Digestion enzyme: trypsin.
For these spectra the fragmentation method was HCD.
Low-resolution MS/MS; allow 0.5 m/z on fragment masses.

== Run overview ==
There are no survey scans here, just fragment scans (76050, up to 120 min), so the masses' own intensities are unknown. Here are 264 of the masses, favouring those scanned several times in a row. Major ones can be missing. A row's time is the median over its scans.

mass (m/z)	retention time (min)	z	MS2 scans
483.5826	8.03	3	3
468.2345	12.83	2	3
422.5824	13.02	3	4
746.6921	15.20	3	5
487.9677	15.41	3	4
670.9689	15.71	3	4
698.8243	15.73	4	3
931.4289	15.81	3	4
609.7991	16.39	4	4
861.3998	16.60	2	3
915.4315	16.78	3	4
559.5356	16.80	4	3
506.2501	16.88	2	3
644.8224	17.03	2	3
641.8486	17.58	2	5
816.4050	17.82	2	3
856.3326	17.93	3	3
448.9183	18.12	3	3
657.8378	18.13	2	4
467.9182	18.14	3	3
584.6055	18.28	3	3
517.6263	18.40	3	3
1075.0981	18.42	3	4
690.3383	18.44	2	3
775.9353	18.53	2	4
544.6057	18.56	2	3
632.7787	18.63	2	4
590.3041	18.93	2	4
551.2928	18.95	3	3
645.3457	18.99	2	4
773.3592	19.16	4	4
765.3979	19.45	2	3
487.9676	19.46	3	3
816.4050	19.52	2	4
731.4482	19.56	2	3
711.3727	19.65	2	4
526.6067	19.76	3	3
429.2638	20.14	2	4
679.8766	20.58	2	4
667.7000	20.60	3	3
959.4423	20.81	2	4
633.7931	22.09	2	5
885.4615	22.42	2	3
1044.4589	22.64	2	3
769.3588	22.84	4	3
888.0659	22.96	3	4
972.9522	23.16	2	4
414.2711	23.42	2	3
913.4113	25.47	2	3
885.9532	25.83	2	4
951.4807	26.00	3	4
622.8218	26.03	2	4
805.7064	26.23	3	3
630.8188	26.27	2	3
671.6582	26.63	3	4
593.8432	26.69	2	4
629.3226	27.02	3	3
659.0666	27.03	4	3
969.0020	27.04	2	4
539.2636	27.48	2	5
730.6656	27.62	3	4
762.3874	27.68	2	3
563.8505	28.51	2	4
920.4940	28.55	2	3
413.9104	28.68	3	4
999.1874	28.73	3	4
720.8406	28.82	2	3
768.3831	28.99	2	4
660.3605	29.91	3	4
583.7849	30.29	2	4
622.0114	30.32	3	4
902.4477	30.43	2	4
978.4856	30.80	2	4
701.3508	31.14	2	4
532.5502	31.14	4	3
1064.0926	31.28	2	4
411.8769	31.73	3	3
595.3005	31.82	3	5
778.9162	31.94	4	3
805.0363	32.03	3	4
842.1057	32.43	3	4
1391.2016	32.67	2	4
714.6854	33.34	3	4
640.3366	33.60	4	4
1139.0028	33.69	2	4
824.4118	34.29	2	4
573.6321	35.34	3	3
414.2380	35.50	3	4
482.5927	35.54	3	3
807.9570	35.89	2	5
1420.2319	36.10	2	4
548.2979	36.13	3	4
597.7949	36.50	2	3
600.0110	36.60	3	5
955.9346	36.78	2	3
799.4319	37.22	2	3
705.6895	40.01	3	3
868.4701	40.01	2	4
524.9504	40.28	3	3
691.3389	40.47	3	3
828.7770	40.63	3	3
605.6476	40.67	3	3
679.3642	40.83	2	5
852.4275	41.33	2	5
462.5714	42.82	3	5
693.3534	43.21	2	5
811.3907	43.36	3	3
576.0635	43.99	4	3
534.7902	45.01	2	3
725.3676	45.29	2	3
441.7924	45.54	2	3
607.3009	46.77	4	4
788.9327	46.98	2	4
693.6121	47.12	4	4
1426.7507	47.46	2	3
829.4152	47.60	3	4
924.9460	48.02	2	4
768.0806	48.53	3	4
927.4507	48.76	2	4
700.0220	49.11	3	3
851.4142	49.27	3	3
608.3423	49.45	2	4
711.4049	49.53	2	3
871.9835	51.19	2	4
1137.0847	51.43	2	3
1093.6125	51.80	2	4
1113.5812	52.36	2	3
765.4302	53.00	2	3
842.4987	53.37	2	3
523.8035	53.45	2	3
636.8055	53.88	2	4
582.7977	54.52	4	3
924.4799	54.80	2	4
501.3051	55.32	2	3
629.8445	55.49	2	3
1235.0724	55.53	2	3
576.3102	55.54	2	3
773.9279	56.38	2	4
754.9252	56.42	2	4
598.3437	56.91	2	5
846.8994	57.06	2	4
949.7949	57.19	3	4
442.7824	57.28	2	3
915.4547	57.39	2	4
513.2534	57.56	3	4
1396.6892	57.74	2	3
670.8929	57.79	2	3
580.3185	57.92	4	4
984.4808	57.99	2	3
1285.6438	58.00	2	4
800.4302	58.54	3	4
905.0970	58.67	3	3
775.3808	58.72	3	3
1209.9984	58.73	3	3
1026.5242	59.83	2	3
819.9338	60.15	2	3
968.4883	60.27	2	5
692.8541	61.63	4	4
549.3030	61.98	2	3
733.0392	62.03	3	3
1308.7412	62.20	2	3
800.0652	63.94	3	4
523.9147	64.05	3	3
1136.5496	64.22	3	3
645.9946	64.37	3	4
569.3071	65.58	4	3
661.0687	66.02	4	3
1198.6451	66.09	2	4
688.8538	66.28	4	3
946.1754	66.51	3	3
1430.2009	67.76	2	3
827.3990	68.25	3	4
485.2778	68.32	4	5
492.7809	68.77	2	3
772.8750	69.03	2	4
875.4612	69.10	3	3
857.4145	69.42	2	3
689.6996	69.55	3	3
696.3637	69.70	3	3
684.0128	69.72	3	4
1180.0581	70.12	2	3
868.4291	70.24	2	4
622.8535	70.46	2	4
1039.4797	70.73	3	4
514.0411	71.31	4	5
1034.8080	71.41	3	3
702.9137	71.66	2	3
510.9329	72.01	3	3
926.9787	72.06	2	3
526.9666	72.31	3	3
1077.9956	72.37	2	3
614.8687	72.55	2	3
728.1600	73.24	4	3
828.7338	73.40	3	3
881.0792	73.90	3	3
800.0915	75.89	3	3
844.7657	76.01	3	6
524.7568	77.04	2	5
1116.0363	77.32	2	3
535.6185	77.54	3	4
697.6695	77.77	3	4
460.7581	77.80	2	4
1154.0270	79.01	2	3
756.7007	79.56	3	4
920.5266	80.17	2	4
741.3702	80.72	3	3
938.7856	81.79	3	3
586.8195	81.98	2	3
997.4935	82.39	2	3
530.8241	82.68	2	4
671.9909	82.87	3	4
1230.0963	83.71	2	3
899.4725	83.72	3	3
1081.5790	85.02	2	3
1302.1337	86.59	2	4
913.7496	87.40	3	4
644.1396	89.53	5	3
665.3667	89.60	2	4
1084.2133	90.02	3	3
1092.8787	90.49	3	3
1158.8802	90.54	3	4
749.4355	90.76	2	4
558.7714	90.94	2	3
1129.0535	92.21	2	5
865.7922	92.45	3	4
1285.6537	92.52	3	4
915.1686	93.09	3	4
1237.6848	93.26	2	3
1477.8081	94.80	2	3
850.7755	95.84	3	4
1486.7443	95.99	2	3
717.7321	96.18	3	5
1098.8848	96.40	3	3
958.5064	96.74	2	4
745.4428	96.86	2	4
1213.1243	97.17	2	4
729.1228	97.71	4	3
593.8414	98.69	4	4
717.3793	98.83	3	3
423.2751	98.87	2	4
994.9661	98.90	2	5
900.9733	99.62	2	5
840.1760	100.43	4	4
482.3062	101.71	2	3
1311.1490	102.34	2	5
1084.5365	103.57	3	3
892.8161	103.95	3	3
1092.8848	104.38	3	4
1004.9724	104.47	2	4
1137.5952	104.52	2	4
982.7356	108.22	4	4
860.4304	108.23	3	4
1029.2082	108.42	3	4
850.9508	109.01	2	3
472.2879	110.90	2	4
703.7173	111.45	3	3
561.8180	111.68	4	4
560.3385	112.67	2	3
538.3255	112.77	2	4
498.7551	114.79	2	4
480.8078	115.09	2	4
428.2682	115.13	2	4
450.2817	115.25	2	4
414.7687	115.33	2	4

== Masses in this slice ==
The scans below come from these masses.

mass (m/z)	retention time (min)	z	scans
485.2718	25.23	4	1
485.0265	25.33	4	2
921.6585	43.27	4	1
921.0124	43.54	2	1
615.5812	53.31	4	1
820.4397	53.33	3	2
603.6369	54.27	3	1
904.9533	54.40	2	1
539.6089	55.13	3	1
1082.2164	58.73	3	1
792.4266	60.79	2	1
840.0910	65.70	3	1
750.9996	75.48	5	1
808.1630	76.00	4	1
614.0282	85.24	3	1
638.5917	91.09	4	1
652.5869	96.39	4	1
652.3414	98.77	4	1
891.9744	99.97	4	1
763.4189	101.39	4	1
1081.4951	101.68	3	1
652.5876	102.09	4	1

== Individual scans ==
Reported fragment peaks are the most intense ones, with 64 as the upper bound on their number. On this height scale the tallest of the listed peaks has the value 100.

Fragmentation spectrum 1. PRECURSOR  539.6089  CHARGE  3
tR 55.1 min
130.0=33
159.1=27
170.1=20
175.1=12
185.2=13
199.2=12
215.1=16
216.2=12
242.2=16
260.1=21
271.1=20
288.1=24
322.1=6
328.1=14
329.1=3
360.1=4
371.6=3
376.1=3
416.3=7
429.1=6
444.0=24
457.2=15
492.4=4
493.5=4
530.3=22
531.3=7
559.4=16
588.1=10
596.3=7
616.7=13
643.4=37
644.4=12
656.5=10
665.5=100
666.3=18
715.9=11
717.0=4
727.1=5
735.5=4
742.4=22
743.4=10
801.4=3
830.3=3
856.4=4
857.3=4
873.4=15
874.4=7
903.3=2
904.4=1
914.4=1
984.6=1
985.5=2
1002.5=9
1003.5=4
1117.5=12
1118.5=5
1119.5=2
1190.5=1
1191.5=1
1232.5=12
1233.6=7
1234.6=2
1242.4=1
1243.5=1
Best hit: WTPDDEMVLNKLR
Certainty: very high
Identified fragments:
175.1 y1
416.3 y3
530.3 y4
643.4 y5
322.1 y5(2+)
742.4 y6
371.6 y6(2+)
873.4 y7
1002.5 y8
1117.5 y9
559.4 y9(2+)
1232.5 y10
616.7 y10(2+)
444.0 y11(3+)
715.9 y12(2+)
856.4 y7-NH3
429.1 b7-H2O(2+)
260.1 a2
271.1 y2-NH3 or b2-NH3
288.1 y2 or b2
656.5 y11-H2O(2+) or b11-H2O(2+)
665.5 y11(2+) or b11(2+)
159.1 imm. W
531.3 y4 M+1
644.4 y5 M+1
743.4 y6 M+1
874.4 y7 M+1
1003.5 y8 M+1
1118.5 y9 M+1
1233.6 y10 M+1

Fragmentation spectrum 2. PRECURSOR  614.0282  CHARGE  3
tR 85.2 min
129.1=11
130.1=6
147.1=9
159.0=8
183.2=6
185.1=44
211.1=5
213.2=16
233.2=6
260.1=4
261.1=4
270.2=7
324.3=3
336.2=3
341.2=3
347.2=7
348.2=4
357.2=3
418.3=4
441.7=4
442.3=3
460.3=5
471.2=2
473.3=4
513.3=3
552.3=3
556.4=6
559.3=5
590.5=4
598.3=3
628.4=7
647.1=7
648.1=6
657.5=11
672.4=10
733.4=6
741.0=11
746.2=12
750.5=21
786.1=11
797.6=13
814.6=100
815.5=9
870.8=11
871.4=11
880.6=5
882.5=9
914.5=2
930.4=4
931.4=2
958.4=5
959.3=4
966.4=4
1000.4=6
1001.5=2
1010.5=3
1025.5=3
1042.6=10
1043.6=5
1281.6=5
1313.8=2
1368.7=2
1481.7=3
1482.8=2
Best hit: VLGAWSDLTRVPLATLK
Certainty: very high
Identified fragments:
147.1 y1
260.1 y2
556.4 y10(2+)
1313.8 y12
657.5 y12(2+)
750.5 y13(2+)
786.1 y14(2+)
814.6 y15(2+)
870.8 y16(2+)
213.2 b2
270.2 b3
341.2 b4
129.1 y1-H2O
880.6 y8-NH3
185.1 a2
159.0 imm. W

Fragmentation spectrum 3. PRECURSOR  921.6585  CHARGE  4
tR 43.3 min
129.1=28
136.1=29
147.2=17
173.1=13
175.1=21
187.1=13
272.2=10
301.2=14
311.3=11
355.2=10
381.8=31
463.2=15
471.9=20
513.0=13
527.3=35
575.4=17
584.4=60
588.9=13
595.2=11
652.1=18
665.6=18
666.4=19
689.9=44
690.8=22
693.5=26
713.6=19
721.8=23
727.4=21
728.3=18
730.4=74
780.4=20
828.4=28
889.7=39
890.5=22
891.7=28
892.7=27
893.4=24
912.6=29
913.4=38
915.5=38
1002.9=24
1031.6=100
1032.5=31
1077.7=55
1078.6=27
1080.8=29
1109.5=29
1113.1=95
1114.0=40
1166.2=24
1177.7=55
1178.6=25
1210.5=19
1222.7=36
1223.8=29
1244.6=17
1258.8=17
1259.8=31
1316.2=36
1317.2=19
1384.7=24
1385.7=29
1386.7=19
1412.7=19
Best hit: RHTHDDYQNYEYGYSVSDRQQFVGEFTGER
Certainty: high
Identified fragments:
175.1 y1
727.4 y12(2+)
828.4 y14(2+)
1002.9 y17(2+)
1031.6 y18(2+)
1113.1 y19(2+)
1177.7 y20(2+)
1316.2 y22(2+)
381.8 b6(2+)
463.2 b7(2+)
527.3 b8(2+)
584.4 b9(2+)
730.4 b11(2+)
912.6 y16-H2O(2+)
129.1 a1
136.1 imm. Y

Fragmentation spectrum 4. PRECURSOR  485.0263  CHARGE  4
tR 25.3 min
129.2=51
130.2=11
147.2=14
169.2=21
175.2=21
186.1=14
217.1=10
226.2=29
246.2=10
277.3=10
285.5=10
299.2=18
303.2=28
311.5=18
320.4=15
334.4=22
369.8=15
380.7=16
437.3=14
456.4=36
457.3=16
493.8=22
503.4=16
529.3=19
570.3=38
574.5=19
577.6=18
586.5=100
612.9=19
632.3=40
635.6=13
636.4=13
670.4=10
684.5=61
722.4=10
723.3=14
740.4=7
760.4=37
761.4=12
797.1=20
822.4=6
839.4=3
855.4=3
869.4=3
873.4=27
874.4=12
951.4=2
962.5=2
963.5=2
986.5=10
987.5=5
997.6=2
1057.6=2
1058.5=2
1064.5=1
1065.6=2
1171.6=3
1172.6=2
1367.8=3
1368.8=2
Best hit: TDKPQPVNALLKEAEKR
Certainty: very high
Identified fragments:
175.2 y1
303.2 y2
503.4 y4
632.3 y5
760.4 y6
380.7 y6(2+)
873.4 y7
437.3 y7(2+)
986.5 y8
493.8 y8(2+)
1057.6 y9
529.3 y9(2+)
1171.6 y10
586.5 y10(2+)
1367.8 y12
684.5 y12(2+)
797.1 y14(2+)
574.5 y15(3+)
612.9 y16(3+)
217.1 b2
570.3 b5
334.4 b6(2+)
951.4 b9
1064.5 b10
855.4 y7-H2O
761.4 y6 M+1
874.4 y7 M+1
987.5 y8 M+1
1172.6 y10 M+1
1368.8 y12 M+1

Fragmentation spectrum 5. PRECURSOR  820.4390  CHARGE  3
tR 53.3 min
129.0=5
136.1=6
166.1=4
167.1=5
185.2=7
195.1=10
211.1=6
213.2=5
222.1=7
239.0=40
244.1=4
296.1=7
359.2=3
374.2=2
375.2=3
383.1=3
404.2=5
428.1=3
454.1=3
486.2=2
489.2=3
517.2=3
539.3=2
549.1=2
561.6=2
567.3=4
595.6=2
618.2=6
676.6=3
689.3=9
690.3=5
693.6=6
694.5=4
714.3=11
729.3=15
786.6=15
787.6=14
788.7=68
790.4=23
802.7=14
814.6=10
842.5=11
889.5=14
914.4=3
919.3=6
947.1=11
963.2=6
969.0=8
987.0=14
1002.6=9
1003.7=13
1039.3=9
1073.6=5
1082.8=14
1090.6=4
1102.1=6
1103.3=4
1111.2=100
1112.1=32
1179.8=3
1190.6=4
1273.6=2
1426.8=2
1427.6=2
Best hit: THGSALFTRGETQALVTATLGTAR
Certainty: very high
Identified fragments:
404.2 y4
517.2 y5
618.2 y6
689.3 y7
790.4 y8
889.5 y9
1002.6 y10
1073.6 y11
947.1 y18(2+)
1003.7 y19(2+)
1039.3 y20(2+)
1082.8 y21(2+)
1111.2 y22(2+)
1179.8 y23(2+)
239.0 b2
296.1 b3
383.1 b4
454.1 b5
567.3 b6
714.3 b7
486.2 b9(2+)
729.3 b14(2+)
1102.1 y22-H2O(2+)
211.1 a2
690.3 y7 M+1

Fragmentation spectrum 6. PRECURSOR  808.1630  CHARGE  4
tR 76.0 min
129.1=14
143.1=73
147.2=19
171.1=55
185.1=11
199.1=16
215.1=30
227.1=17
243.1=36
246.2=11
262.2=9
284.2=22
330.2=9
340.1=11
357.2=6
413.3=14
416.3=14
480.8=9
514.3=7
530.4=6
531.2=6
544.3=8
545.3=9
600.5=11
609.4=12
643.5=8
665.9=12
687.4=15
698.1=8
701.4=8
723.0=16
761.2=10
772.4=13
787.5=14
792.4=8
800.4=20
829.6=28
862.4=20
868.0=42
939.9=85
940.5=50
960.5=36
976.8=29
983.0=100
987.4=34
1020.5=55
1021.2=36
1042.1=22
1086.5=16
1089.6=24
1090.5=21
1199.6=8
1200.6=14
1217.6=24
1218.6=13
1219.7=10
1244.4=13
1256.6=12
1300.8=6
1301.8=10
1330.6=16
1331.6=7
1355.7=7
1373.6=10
Best hit: AVIESENSAERDQ(+0.98)LLENLQEGMEVKGIVK
Certainty: low
Other contenders: AVIESENSAER(+0.98)DQLLENLQEGMEVKGIVK [very low]; AVIESENSAERDQLLEN(+0.98)LQEGMEVKGIVK [very low]; AVIESEN(+0.98)SAERDQLLENLQEGMEVKGIVK [very low]
Identified fragments, taking the likeliest candidate:
147.2 y1
246.2 y2
416.3 y4
544.3 y5
643.5 y6
960.5 y9
480.8 y9(2+)
1089.6 y10
545.3 y10(2+)
1217.6 y11
609.4 y11(2+)
1330.6 y12
665.9 y12(2+)
723.0 y13(2+)
787.5 y14(2+)
1244.4 y22(2+)
868.0 y23(3+)
939.9 y25(3+)
983.0 y26(3+)
1020.5 y27(3+)
171.1 b2
284.2 b3
413.3 b4
129.1 y1-H2O
1199.6 y11-H2O
143.1 a2
772.4 y7 or b14(2+)
1200.6 y21(2+) or y11-NH3
1090.5 y10 M+1
1218.6 y11 M+1
1331.6 y12 M+1

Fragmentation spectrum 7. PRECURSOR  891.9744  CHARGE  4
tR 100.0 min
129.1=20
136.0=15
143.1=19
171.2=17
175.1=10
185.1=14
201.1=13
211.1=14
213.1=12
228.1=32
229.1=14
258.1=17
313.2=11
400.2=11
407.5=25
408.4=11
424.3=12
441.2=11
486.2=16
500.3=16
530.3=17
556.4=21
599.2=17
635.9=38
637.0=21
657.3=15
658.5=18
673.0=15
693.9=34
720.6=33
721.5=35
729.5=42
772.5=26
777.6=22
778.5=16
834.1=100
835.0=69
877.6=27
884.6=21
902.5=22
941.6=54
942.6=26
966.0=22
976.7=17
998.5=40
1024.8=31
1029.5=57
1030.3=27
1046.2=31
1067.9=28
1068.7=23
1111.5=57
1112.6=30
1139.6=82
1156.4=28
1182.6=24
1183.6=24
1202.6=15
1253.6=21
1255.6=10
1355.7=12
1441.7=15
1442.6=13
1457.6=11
Best hit: LGTEVVSDKDGTIAALLGASPGASTAAPIMLHLMEK
Certainty: high
Identified fragments:
657.3 y5
1111.5 y9
556.4 y9(2+)
1182.6 y10
1253.6 y11
1441.7 y13
721.5 y13(2+)
834.1 y16(2+)
877.6 y17(2+)
941.6 y19(2+)
171.2 b2
500.3 b5
599.2 b6
1202.6 b12
693.9 b14(2+)
1457.6 b15
729.5 b15(2+)
1156.4 b25(2+)
129.1 y1-H2O
258.1 y2-H2O
143.1 a2
658.5 b13(2+) or a7
998.5 b21(2+) or y20(2+)
1112.6 y9 M+1
1442.6 y13 M+1

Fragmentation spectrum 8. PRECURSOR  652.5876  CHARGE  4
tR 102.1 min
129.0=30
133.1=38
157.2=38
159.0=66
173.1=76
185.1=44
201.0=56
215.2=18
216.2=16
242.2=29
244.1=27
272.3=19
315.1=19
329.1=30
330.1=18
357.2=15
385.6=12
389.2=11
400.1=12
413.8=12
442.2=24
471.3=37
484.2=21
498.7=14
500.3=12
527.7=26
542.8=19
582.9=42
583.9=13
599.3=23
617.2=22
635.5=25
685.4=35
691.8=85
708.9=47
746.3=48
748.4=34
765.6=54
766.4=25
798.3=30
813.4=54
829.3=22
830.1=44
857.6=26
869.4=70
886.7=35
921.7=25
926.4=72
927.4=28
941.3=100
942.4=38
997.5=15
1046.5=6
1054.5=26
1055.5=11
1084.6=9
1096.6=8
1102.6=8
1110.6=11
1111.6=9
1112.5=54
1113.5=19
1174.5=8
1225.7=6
Best hit: TDRIQALAGWIAEQIGADVN(+0.98)HATR
Certainty: very high
Identified fragments:
484.2 y4
599.3 y5
813.4 y7
941.3 y9
471.3 y9(2+)
1054.5 y10
527.7 y10(2+)
691.8 y13(2+)
748.4 y14(2+)
997.5 y19(2+)
685.4 b6
798.3 b7
869.4 b8
926.4 b9
1112.5 b10
1225.7 b11
157.2 y1-H2O
329.1 y3-H2O
159.0 imm. W
927.4 b9 M+1
942.4 y9 M+1
1055.5 y10 M+1
1113.5 b10 M+1

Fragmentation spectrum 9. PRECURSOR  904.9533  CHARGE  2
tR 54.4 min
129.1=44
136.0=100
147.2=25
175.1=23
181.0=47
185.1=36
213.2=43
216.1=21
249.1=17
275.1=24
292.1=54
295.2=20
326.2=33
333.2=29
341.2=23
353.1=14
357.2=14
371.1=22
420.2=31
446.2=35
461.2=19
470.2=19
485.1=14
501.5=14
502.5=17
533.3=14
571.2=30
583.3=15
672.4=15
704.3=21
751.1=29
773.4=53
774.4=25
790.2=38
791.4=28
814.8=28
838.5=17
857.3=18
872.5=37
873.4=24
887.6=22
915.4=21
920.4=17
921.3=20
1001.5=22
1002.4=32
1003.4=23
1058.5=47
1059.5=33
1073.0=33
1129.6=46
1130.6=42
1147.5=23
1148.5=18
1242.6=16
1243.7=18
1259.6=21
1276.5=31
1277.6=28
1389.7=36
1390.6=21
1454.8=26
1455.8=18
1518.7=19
Best hit: YQQLENLESGWKWK
Certainty: very high
Identified fragments:
147.2 y1
333.2 y2
461.2 y3
704.3 y5
791.4 y6
920.4 y7
1147.5 y9
1276.5 y10
1389.7 y11
292.1 b2
420.2 b3
533.3 b4
129.1 y1-H2O
773.4 y6-H2O
1259.6 y10-NH3
275.1 b2-NH3
1001.5 b8-NH3
1148.5 y9 M+1
1277.6 y10 M+1
1390.6 y11 M+1

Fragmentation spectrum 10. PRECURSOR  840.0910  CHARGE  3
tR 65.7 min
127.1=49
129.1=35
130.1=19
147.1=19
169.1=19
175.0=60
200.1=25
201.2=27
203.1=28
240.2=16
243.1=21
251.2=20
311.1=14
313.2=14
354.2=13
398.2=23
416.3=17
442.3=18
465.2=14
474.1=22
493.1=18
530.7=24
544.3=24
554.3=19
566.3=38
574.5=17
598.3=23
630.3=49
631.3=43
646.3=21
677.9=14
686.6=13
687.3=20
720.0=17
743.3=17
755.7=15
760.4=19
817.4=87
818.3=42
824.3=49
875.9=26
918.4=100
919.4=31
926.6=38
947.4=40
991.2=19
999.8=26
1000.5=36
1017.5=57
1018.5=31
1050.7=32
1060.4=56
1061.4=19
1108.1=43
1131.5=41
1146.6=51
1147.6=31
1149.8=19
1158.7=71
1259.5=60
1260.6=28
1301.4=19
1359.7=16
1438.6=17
Best hit: MQK(+42.01)MQEEIAQLEVTGESGAGLVK
Certainty: low
Identified fragments:
147.1 y1
416.3 y4
544.3 y6
760.4 y8
817.4 y9
918.4 y10
1017.5 y11
1146.6 y12
947.4 b7
474.1 b7(2+)
1060.4 b8
530.7 b8(2+)
1131.5 b9
566.3 b9(2+)
1259.5 b10
687.3 b11(2+)
129.1 y1-H2O
398.2 y4-H2O
743.3 y8-NH3
243.1 b2-NH3
677.9 b11-H2O(2+)
630.3 y13(2+) or b10(2+)
919.4 y10 M+1
1018.5 y11 M+1
1061.4 b8 M+1
1147.6 y12 M+1
1260.6 b10 M+1

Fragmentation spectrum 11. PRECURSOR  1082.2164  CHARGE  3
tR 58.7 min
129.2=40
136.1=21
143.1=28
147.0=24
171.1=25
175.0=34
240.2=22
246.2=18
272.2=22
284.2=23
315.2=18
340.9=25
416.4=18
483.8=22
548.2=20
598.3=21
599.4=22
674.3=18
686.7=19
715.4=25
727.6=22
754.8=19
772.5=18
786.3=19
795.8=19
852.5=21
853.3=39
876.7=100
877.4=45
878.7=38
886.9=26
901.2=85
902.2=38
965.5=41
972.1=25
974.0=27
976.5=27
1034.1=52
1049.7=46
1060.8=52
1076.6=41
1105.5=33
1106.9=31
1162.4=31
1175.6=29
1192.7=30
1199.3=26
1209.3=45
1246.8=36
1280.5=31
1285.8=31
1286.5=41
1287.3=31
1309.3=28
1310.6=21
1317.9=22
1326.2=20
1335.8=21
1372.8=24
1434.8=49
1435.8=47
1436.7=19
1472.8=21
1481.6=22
Best hit: AVIESENSAERDQLLENLQEGM(+15.99)EVKGIVK
Certainty: very high
Identified fragments:
147.0 y1
246.2 y2
416.4 y4
772.5 y7
976.5 y9
1105.5 y10
795.8 y14(2+)
1481.6 y26(2+)
171.1 b2
284.2 b3
315.2 b6(2+)
129.2 y1-H2O
1199.3 y21-H2O(2+)
1434.8 b26-H2O(2+)
143.1 a2
715.4 b13(2+) or a7
1076.6 parent-H2O(3+)

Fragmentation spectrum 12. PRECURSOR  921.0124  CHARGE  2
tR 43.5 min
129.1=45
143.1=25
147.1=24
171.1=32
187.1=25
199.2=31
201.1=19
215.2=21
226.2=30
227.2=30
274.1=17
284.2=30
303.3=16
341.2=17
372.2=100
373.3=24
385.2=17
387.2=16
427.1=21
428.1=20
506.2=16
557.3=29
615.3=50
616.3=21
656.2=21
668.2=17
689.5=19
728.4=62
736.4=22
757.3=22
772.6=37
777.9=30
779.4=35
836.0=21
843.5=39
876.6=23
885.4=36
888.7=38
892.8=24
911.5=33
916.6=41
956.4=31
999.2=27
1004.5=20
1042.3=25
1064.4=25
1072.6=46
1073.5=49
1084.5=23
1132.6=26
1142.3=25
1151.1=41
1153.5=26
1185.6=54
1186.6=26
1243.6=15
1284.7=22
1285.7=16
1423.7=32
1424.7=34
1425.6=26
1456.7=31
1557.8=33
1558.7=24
Best hit: AVITGDVTQIDLPRNTK
Certainty: very high
Identified fragments:
147.1 y1
615.3 y5
728.4 y6
843.5 y7
956.4 y8
1084.5 y9
1185.6 y10
1284.7 y11
1456.7 y13
1557.8 y14
779.4 y14(2+)
836.0 y15(2+)
171.1 b2
284.2 b3
385.2 b4
557.3 b6
656.2 b7
757.3 b8
885.4 b9
129.1 y1-H2O
876.6 y16-H2O(2+)
143.1 a2
616.3 y5 M+1
1186.6 y10 M+1
1285.7 y11 M+1
1558.7 y14 M+1

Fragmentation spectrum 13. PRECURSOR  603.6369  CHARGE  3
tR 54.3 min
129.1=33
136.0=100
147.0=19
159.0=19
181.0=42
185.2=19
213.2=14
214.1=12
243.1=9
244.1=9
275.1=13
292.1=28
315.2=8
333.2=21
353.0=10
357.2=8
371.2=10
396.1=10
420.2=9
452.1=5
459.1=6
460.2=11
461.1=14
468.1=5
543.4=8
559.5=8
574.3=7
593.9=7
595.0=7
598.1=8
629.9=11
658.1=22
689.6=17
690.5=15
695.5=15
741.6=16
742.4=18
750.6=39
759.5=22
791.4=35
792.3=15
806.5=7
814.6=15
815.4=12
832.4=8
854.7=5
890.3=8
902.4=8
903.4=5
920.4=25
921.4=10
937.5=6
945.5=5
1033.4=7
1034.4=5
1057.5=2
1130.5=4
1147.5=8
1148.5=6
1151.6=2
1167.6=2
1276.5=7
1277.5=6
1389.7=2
The same neutral mass as scan 9, in a different charge state and at about the same time. The peaks in common include scan 9's b3, y1, y2, y6, y7, y9, y10 and y11.
Best hit: YQQLENLESGWKWK
Certainty: very high
Identified fragments:
147.0 y1
333.2 y2
791.4 y6
396.1 y6(2+)
920.4 y7
1033.4 y8
1147.5 y9
574.3 y9(2+)
1276.5 y10
1389.7 y11
695.5 y11(2+)
759.5 y12(2+)
292.1 b2
420.2 b3
832.4 b13(2+)
129.1 y1-H2O
315.2 y2-H2O
902.4 y7-H2O
1130.5 y9-NH3
629.9 y10-H2O(2+)
750.6 y12-H2O(2+)
275.1 b2-NH3
461.1 y3 or y7(2+)
136.0 imm. Y
159.0 imm. W
792.3 y6 M+1
903.4 y7-H2O M+1
921.4 y7 M+1
1034.4 y8 M+1
1148.5 y9 M+1
1277.5 y10 M+1

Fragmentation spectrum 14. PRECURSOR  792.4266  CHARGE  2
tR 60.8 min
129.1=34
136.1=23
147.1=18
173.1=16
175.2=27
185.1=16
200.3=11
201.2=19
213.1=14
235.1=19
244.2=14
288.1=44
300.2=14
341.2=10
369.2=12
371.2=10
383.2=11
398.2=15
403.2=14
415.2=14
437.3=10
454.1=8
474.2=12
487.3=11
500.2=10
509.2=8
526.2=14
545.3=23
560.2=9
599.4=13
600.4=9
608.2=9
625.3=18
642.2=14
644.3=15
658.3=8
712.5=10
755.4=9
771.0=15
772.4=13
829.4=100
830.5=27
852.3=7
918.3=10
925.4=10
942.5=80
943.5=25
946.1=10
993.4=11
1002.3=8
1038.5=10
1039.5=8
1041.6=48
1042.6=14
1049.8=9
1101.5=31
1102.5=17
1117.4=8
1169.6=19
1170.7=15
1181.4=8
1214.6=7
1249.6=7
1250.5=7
Best hit: GADK(+43.01)QVIGQVAADLR
Certainty: high
Identified fragments:
175.2 y1
288.1 y2
403.2 y3
474.2 y4
545.3 y5
644.3 y6
772.4 y7
829.4 y8
942.5 y9
1041.6 y10
1169.6 y11
129.1 b2
244.2 b3
642.2 b6
755.4 b7
1039.5 b10
398.2 b4-NH3
526.2 b5-NH3
625.3 b6-NH3
415.2 b4 or y8(2+)
830.5 y8 M+1
943.5 y9 M+1
1042.6 y10 M+1
1170.7 y11 M+1

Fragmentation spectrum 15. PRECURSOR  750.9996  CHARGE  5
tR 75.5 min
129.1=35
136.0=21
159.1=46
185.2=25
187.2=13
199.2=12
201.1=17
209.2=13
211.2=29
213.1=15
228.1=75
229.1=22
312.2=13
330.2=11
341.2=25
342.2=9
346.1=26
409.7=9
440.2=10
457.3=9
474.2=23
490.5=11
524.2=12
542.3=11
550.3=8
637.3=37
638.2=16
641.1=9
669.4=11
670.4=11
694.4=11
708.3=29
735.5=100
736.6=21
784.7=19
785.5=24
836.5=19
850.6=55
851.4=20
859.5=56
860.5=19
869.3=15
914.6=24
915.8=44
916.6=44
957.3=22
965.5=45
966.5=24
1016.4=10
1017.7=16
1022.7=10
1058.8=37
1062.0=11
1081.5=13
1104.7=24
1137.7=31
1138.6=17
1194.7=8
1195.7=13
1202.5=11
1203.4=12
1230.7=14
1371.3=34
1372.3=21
Best hit: VQLVETVIKPALAN(+0.98)GTWVIGDRHDLSTQAYQGGGR
Certainty: moderate
Other contenders: VQLVETVIKPALANGTWVIGDRHDLSTQAYQGGGR with an M+1 precursor [very low]
Identified fragments, taking the likeliest candidate:
346.1 y4
474.2 y5
637.3 y6
708.3 y7
836.5 y8
859.5 y16(2+)
915.8 y17(2+)
965.5 y18(2+)
1058.8 y19(2+)
1230.7 y23(2+)
1371.3 y26(2+)
914.6 y26(3+)
1104.7 y31(3+)
228.1 b2
341.2 b3
440.2 b4
1017.7 b19(2+)
211.2 b2-NH3
1137.7 y21(2+) or y32(3+)
136.0 imm. Y
159.1 imm. W
638.2 y6 M+1

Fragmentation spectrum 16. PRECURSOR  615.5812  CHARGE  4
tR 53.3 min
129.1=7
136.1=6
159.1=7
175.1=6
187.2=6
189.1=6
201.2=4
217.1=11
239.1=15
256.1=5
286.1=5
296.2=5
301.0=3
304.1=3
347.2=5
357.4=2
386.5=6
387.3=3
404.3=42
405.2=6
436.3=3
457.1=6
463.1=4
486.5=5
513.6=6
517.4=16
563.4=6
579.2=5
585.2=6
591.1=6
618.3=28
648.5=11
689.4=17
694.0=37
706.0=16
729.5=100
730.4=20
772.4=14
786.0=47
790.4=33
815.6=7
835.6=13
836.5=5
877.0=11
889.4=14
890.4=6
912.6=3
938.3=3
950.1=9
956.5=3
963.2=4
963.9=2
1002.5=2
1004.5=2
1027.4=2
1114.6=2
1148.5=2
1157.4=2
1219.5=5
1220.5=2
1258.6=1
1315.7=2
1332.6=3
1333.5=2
Same neutral mass as scan 5, in a different charge state and at about the same time. The peaks in common include scan 5's b14(2+), y4, y5, y6, y7, y8, y9 and y10.
Best hit: THGSALFTRGETQALVTATLGTAR
Certainty: very high
Identified fragments:
175.1 y1
347.2 y3
404.3 y4
517.4 y5
618.3 y6
689.4 y7
790.4 y8
889.4 y9
1002.5 y10
239.1 b2
296.2 b3
1258.6 b12
694.0 b13(2+)
729.5 b14(2+)
786.0 b15(2+)
835.6 b16(2+)
648.5 b19(3+)
772.4 y8-H2O
877.0 b17-H2O(2+)
912.6 b18-H2O(2+)
963.2 b19-H2O(2+)
405.2 y4 M+1
890.4 y9 M+1

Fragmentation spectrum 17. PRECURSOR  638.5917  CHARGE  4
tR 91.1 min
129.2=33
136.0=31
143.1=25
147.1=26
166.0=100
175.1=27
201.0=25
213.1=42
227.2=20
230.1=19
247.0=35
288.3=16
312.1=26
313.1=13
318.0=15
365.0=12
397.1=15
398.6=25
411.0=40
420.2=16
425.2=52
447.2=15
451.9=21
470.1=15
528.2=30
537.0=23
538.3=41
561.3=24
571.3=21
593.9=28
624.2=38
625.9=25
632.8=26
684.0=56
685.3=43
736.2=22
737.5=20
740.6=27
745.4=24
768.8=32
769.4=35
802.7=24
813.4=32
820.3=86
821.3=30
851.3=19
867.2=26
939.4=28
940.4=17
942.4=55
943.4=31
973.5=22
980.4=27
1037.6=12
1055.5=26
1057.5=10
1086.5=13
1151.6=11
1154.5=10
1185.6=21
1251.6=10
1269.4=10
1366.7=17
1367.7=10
Best hit: VM(+15.99)AENGRLNALPDVLEQFIHLR
Certainty: very high
Identified fragments:
175.1 y1
288.3 y2
425.2 y3
213.1 y3(2+)
538.3 y4
685.3 y5
813.4 y6
942.4 y7
1055.5 y8
1154.5 y9
1366.7 y11
684.0 y11(2+)
740.6 y12(2+)
745.4 y19(3+)
769.4 y20(3+)
247.0 b2
318.0 b3
447.2 b4
537.0 b10(2+)
1185.6 b11
1037.6 y8-H2O
1251.6 y10-H2O
632.8 b12-H2O(2+)
943.4 y7 M+1
1367.7 y11 M+1

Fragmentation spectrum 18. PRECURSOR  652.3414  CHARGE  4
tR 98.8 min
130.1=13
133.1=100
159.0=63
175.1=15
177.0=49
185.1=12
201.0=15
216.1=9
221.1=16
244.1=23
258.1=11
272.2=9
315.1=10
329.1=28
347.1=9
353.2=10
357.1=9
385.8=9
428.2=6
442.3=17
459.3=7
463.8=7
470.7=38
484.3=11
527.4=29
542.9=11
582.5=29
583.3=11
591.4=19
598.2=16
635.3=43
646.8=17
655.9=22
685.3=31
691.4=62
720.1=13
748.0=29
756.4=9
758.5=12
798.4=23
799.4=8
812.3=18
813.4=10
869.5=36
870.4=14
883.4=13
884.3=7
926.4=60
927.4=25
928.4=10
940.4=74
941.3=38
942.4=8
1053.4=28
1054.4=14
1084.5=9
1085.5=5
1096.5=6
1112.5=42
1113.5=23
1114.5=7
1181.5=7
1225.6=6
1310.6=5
Relative to scan 8, this peptide measures about 0.98 Da lighter. Recurring here: that scan's b7, b9, b10, b11, y4, y10(2+), y13(2+) and y14(2+).
Best hit: TDRIQALAGWIAEQIGADVNHATR
Certainty: very high
Identified fragments:
175.1 y1
347.1 y3
484.3 y4
598.2 y5
812.3 y7
883.4 y8
442.3 y8(2+)
940.4 y9
470.7 y9(2+)
1053.4 y10
527.4 y10(2+)
1181.5 y11
591.4 y11(2+)
1310.6 y12
655.9 y12(2+)
691.4 y13(2+)
748.0 y14(2+)
244.1 b4(2+)
685.3 b6
798.4 b7
926.4 b9
463.8 b9(2+)
1112.5 b10
1225.6 b11
258.1 y2-H2O
329.1 y3-H2O
646.8 y12-H2O(2+)
1084.5 a10
869.5 y16(2+) or b8
159.0 imm. W
799.4 b7 M+1
813.4 y7 M+1
884.3 y8 M+1
927.4 b9 M+1
941.3 y9 M+1
1054.4 y10 M+1
1113.5 b10 M+1

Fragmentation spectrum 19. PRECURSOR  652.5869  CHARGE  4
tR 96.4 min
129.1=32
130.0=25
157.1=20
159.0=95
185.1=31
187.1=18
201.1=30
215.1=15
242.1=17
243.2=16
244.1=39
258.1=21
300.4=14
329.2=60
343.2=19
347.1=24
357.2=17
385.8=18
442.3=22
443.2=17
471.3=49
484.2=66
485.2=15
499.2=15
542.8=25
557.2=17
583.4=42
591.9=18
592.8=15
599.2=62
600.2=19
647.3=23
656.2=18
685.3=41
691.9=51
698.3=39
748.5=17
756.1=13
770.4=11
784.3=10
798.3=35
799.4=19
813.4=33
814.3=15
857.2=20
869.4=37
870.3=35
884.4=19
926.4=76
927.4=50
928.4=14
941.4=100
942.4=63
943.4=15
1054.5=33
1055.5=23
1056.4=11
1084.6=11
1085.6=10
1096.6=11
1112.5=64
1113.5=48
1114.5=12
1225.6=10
Same precursor as scan 8, but 6 min earlier. The peaks in common include scan 8's y4, y5, y7, y9, y9(2+), y10, y13(2+) and y14(2+).
Best hit: TDRIQALAGWIAEQIGADVN(+0.98)HATR
Certainty: high
Identified fragments:
347.1 y3
484.2 y4
599.2 y5
300.4 y5(2+)
698.3 y6
813.4 y7
884.4 y8
941.4 y9
471.3 y9(2+)
1054.5 y10
591.9 y11(2+)
656.2 y12(2+)
691.9 y13(2+)
748.5 y14(2+)
499.2 y14(3+)
187.1 b3(2+)
244.1 b4(2+)
685.3 b6
343.2 b6(2+)
798.3 b7
869.4 b8
926.4 b9
1112.5 b10
557.2 b10(2+)
1225.6 b11
157.1 y1-H2O
258.1 y2-H2O
770.4 a7
159.0 imm. W
485.2 y4 M+1
600.2 y5 M+1
799.4 b7 M+1
814.3 y7 M+1
927.4 b9 M+1
942.4 y9 M+1
1055.5 y10 M+1
1113.5 b10 M+1

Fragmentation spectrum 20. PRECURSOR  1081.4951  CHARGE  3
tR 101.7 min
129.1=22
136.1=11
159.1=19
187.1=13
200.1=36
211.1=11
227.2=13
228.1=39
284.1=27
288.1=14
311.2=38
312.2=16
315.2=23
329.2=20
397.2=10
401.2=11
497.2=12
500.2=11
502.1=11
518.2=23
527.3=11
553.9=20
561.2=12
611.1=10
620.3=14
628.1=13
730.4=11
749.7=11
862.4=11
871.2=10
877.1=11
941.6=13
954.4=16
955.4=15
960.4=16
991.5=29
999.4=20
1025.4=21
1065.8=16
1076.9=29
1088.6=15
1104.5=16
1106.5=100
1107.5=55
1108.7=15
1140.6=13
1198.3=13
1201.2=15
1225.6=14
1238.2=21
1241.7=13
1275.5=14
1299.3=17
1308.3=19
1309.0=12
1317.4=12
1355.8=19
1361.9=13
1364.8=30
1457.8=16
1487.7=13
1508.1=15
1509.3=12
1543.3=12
Best hit: NLTWITSYSHWFDEENIPFWDNYHK
Certainty: high
Identified fragments:
284.1 y2
561.2 y4
862.4 y6
1106.5 y8
553.9 y8(2+)
1308.3 y20(2+)
1364.8 y21(2+)
1457.8 y22(2+)
1508.1 y23(2+)
228.1 b2
329.2 b3
129.1 y1-H2O
991.5 y7-H2O
1355.8 y21-H2O(2+)
211.1 b2-NH3
311.2 b3-H2O
497.2 b4-H2O
200.1 a2
136.1 imm. Y
159.1 imm. W
1107.5 y8 M+1

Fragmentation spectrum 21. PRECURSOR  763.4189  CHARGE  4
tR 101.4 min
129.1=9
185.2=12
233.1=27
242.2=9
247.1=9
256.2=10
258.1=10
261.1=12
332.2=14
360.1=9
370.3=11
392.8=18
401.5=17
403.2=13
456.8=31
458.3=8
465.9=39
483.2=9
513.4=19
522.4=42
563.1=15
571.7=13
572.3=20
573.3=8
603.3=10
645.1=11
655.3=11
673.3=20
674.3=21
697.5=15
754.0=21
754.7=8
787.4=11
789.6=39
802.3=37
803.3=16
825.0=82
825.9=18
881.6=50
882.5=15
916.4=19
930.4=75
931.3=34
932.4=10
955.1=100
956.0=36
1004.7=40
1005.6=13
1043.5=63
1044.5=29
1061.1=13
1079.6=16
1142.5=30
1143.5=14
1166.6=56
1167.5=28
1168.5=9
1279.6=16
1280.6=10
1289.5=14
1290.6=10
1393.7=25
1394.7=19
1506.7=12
Best hit: TRVTNTEQLVFIAALNISYELAQEKAK
Certainty: very high
Identified fragments:
603.3 y5
674.3 y6
787.4 y7
916.4 y8
1079.6 y9
1166.6 y10
1279.6 y11
1393.7 y12
697.5 y12(2+)
1506.7 y13
754.0 y13(2+)
789.6 y14(2+)
825.0 y15(2+)
881.6 y16(2+)
955.1 y17(2+)
1004.7 y18(2+)
1061.1 y19(2+)
258.1 b2
458.3 b4
572.3 b5
673.3 b6
802.3 b7
930.4 b8
465.9 b8(2+)
1043.5 b9
522.4 b9(2+)
1142.5 b10
571.7 b10(2+)
1289.5 b11
655.3 b6-H2O
573.3 b5 M+1
803.3 b7 M+1
931.3 b8 M+1
1044.5 b9 M+1
1143.5 b10 M+1
1167.5 y10 M+1
1280.6 y11 M+1
1290.6 b11 M+1
1394.7 y12 M+1

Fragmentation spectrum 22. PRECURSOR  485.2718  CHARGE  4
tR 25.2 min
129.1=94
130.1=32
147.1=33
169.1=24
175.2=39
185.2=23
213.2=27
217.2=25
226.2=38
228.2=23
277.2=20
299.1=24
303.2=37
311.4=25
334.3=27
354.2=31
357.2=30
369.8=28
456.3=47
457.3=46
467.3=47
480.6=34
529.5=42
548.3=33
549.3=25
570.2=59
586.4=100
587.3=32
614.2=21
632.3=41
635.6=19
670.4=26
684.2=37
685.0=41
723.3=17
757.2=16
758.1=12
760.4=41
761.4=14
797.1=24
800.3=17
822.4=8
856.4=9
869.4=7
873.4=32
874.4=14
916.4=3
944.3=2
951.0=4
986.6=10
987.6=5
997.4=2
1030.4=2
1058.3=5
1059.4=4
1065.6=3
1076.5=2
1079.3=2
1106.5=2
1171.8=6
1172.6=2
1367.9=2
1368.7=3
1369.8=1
Compared with scan 4, this peptide measures about 0.98 Da heavier. Shared peaks include that scan's b6(2+), y1, y2, y5, y6, y7, y8 and y9(2+).
Best hit: TDKPQPVN(+0.98)ALLKEAEKR
Certainty: moderate
Other contenders: TDKPQ(+0.98)PVNALLKEAEKR [very low]
Identified fragments, taking the likeliest candidate:
175.2 y1
303.2 y2
632.3 y5
760.4 y6
873.4 y7
986.6 y8
529.5 y9(2+)
1172.6 y10
1368.7 y12
685.0 y12(2+)
570.2 b5
334.3 b6(2+)
1065.6 b10
614.2 y5-H2O
856.4 y7-NH3
761.4 y6 M+1
874.4 y7 M+1
987.6 y8 M+1
1369.8 y12 M+1

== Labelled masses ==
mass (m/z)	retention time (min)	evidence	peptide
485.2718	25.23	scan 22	TDKPQPVN(+0.98)ALLKEAEKR (site uncertain)
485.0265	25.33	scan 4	TDKPQPVNALLKEAEKR
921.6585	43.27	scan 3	RHTHDDYQNYEYGYSVSDRQQFVGEFTGER
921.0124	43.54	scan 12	AVITGDVTQIDLPRNTK
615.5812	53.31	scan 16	THGSALFTRGETQALVTATLGTAR
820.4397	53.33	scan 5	THGSALFTRGETQALVTATLGTAR
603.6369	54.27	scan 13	YQQLENLESGWKWK
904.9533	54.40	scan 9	YQQLENLESGWKWK
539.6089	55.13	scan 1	WTPDDEMVLNKLR
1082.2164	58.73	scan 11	AVIESENSAERDQLLENLQEGM(+15.99)EVKGIVK
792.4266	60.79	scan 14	GADK(+43.01)QVIGQVAADLR
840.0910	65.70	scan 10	MQK(+42.01)MQEEIAQLEVTGESGAGLVK (uncertain)
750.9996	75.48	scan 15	VQLVETVIKPALAN(+0.98)GTWVIGDRHDLSTQAYQGGGR (uncertain)
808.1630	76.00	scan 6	AVIESENSAERDQ(+0.98)LLENLQEGMEVKGIVK (site uncertain)
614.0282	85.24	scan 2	VLGAWSDLTRVPLATLK
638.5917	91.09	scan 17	VM(+15.99)AENGRLNALPDVLEQFIHLR
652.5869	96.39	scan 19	TDRIQALAGWIAEQIGADVN(+0.98)HATR
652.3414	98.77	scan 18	TDRIQALAGWIAEQIGADVNHATR
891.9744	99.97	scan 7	LGTEVVSDKDGTIAALLGASPGASTAAPIMLHLMEK
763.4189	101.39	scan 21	TRVTNTEQLVFIAALNISYELAQEKAK
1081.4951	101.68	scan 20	NLTWITSYSHWFDEENIPFWDNYHK
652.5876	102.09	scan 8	TDRIQALAGWIAEQIGADVN(+0.98)HATR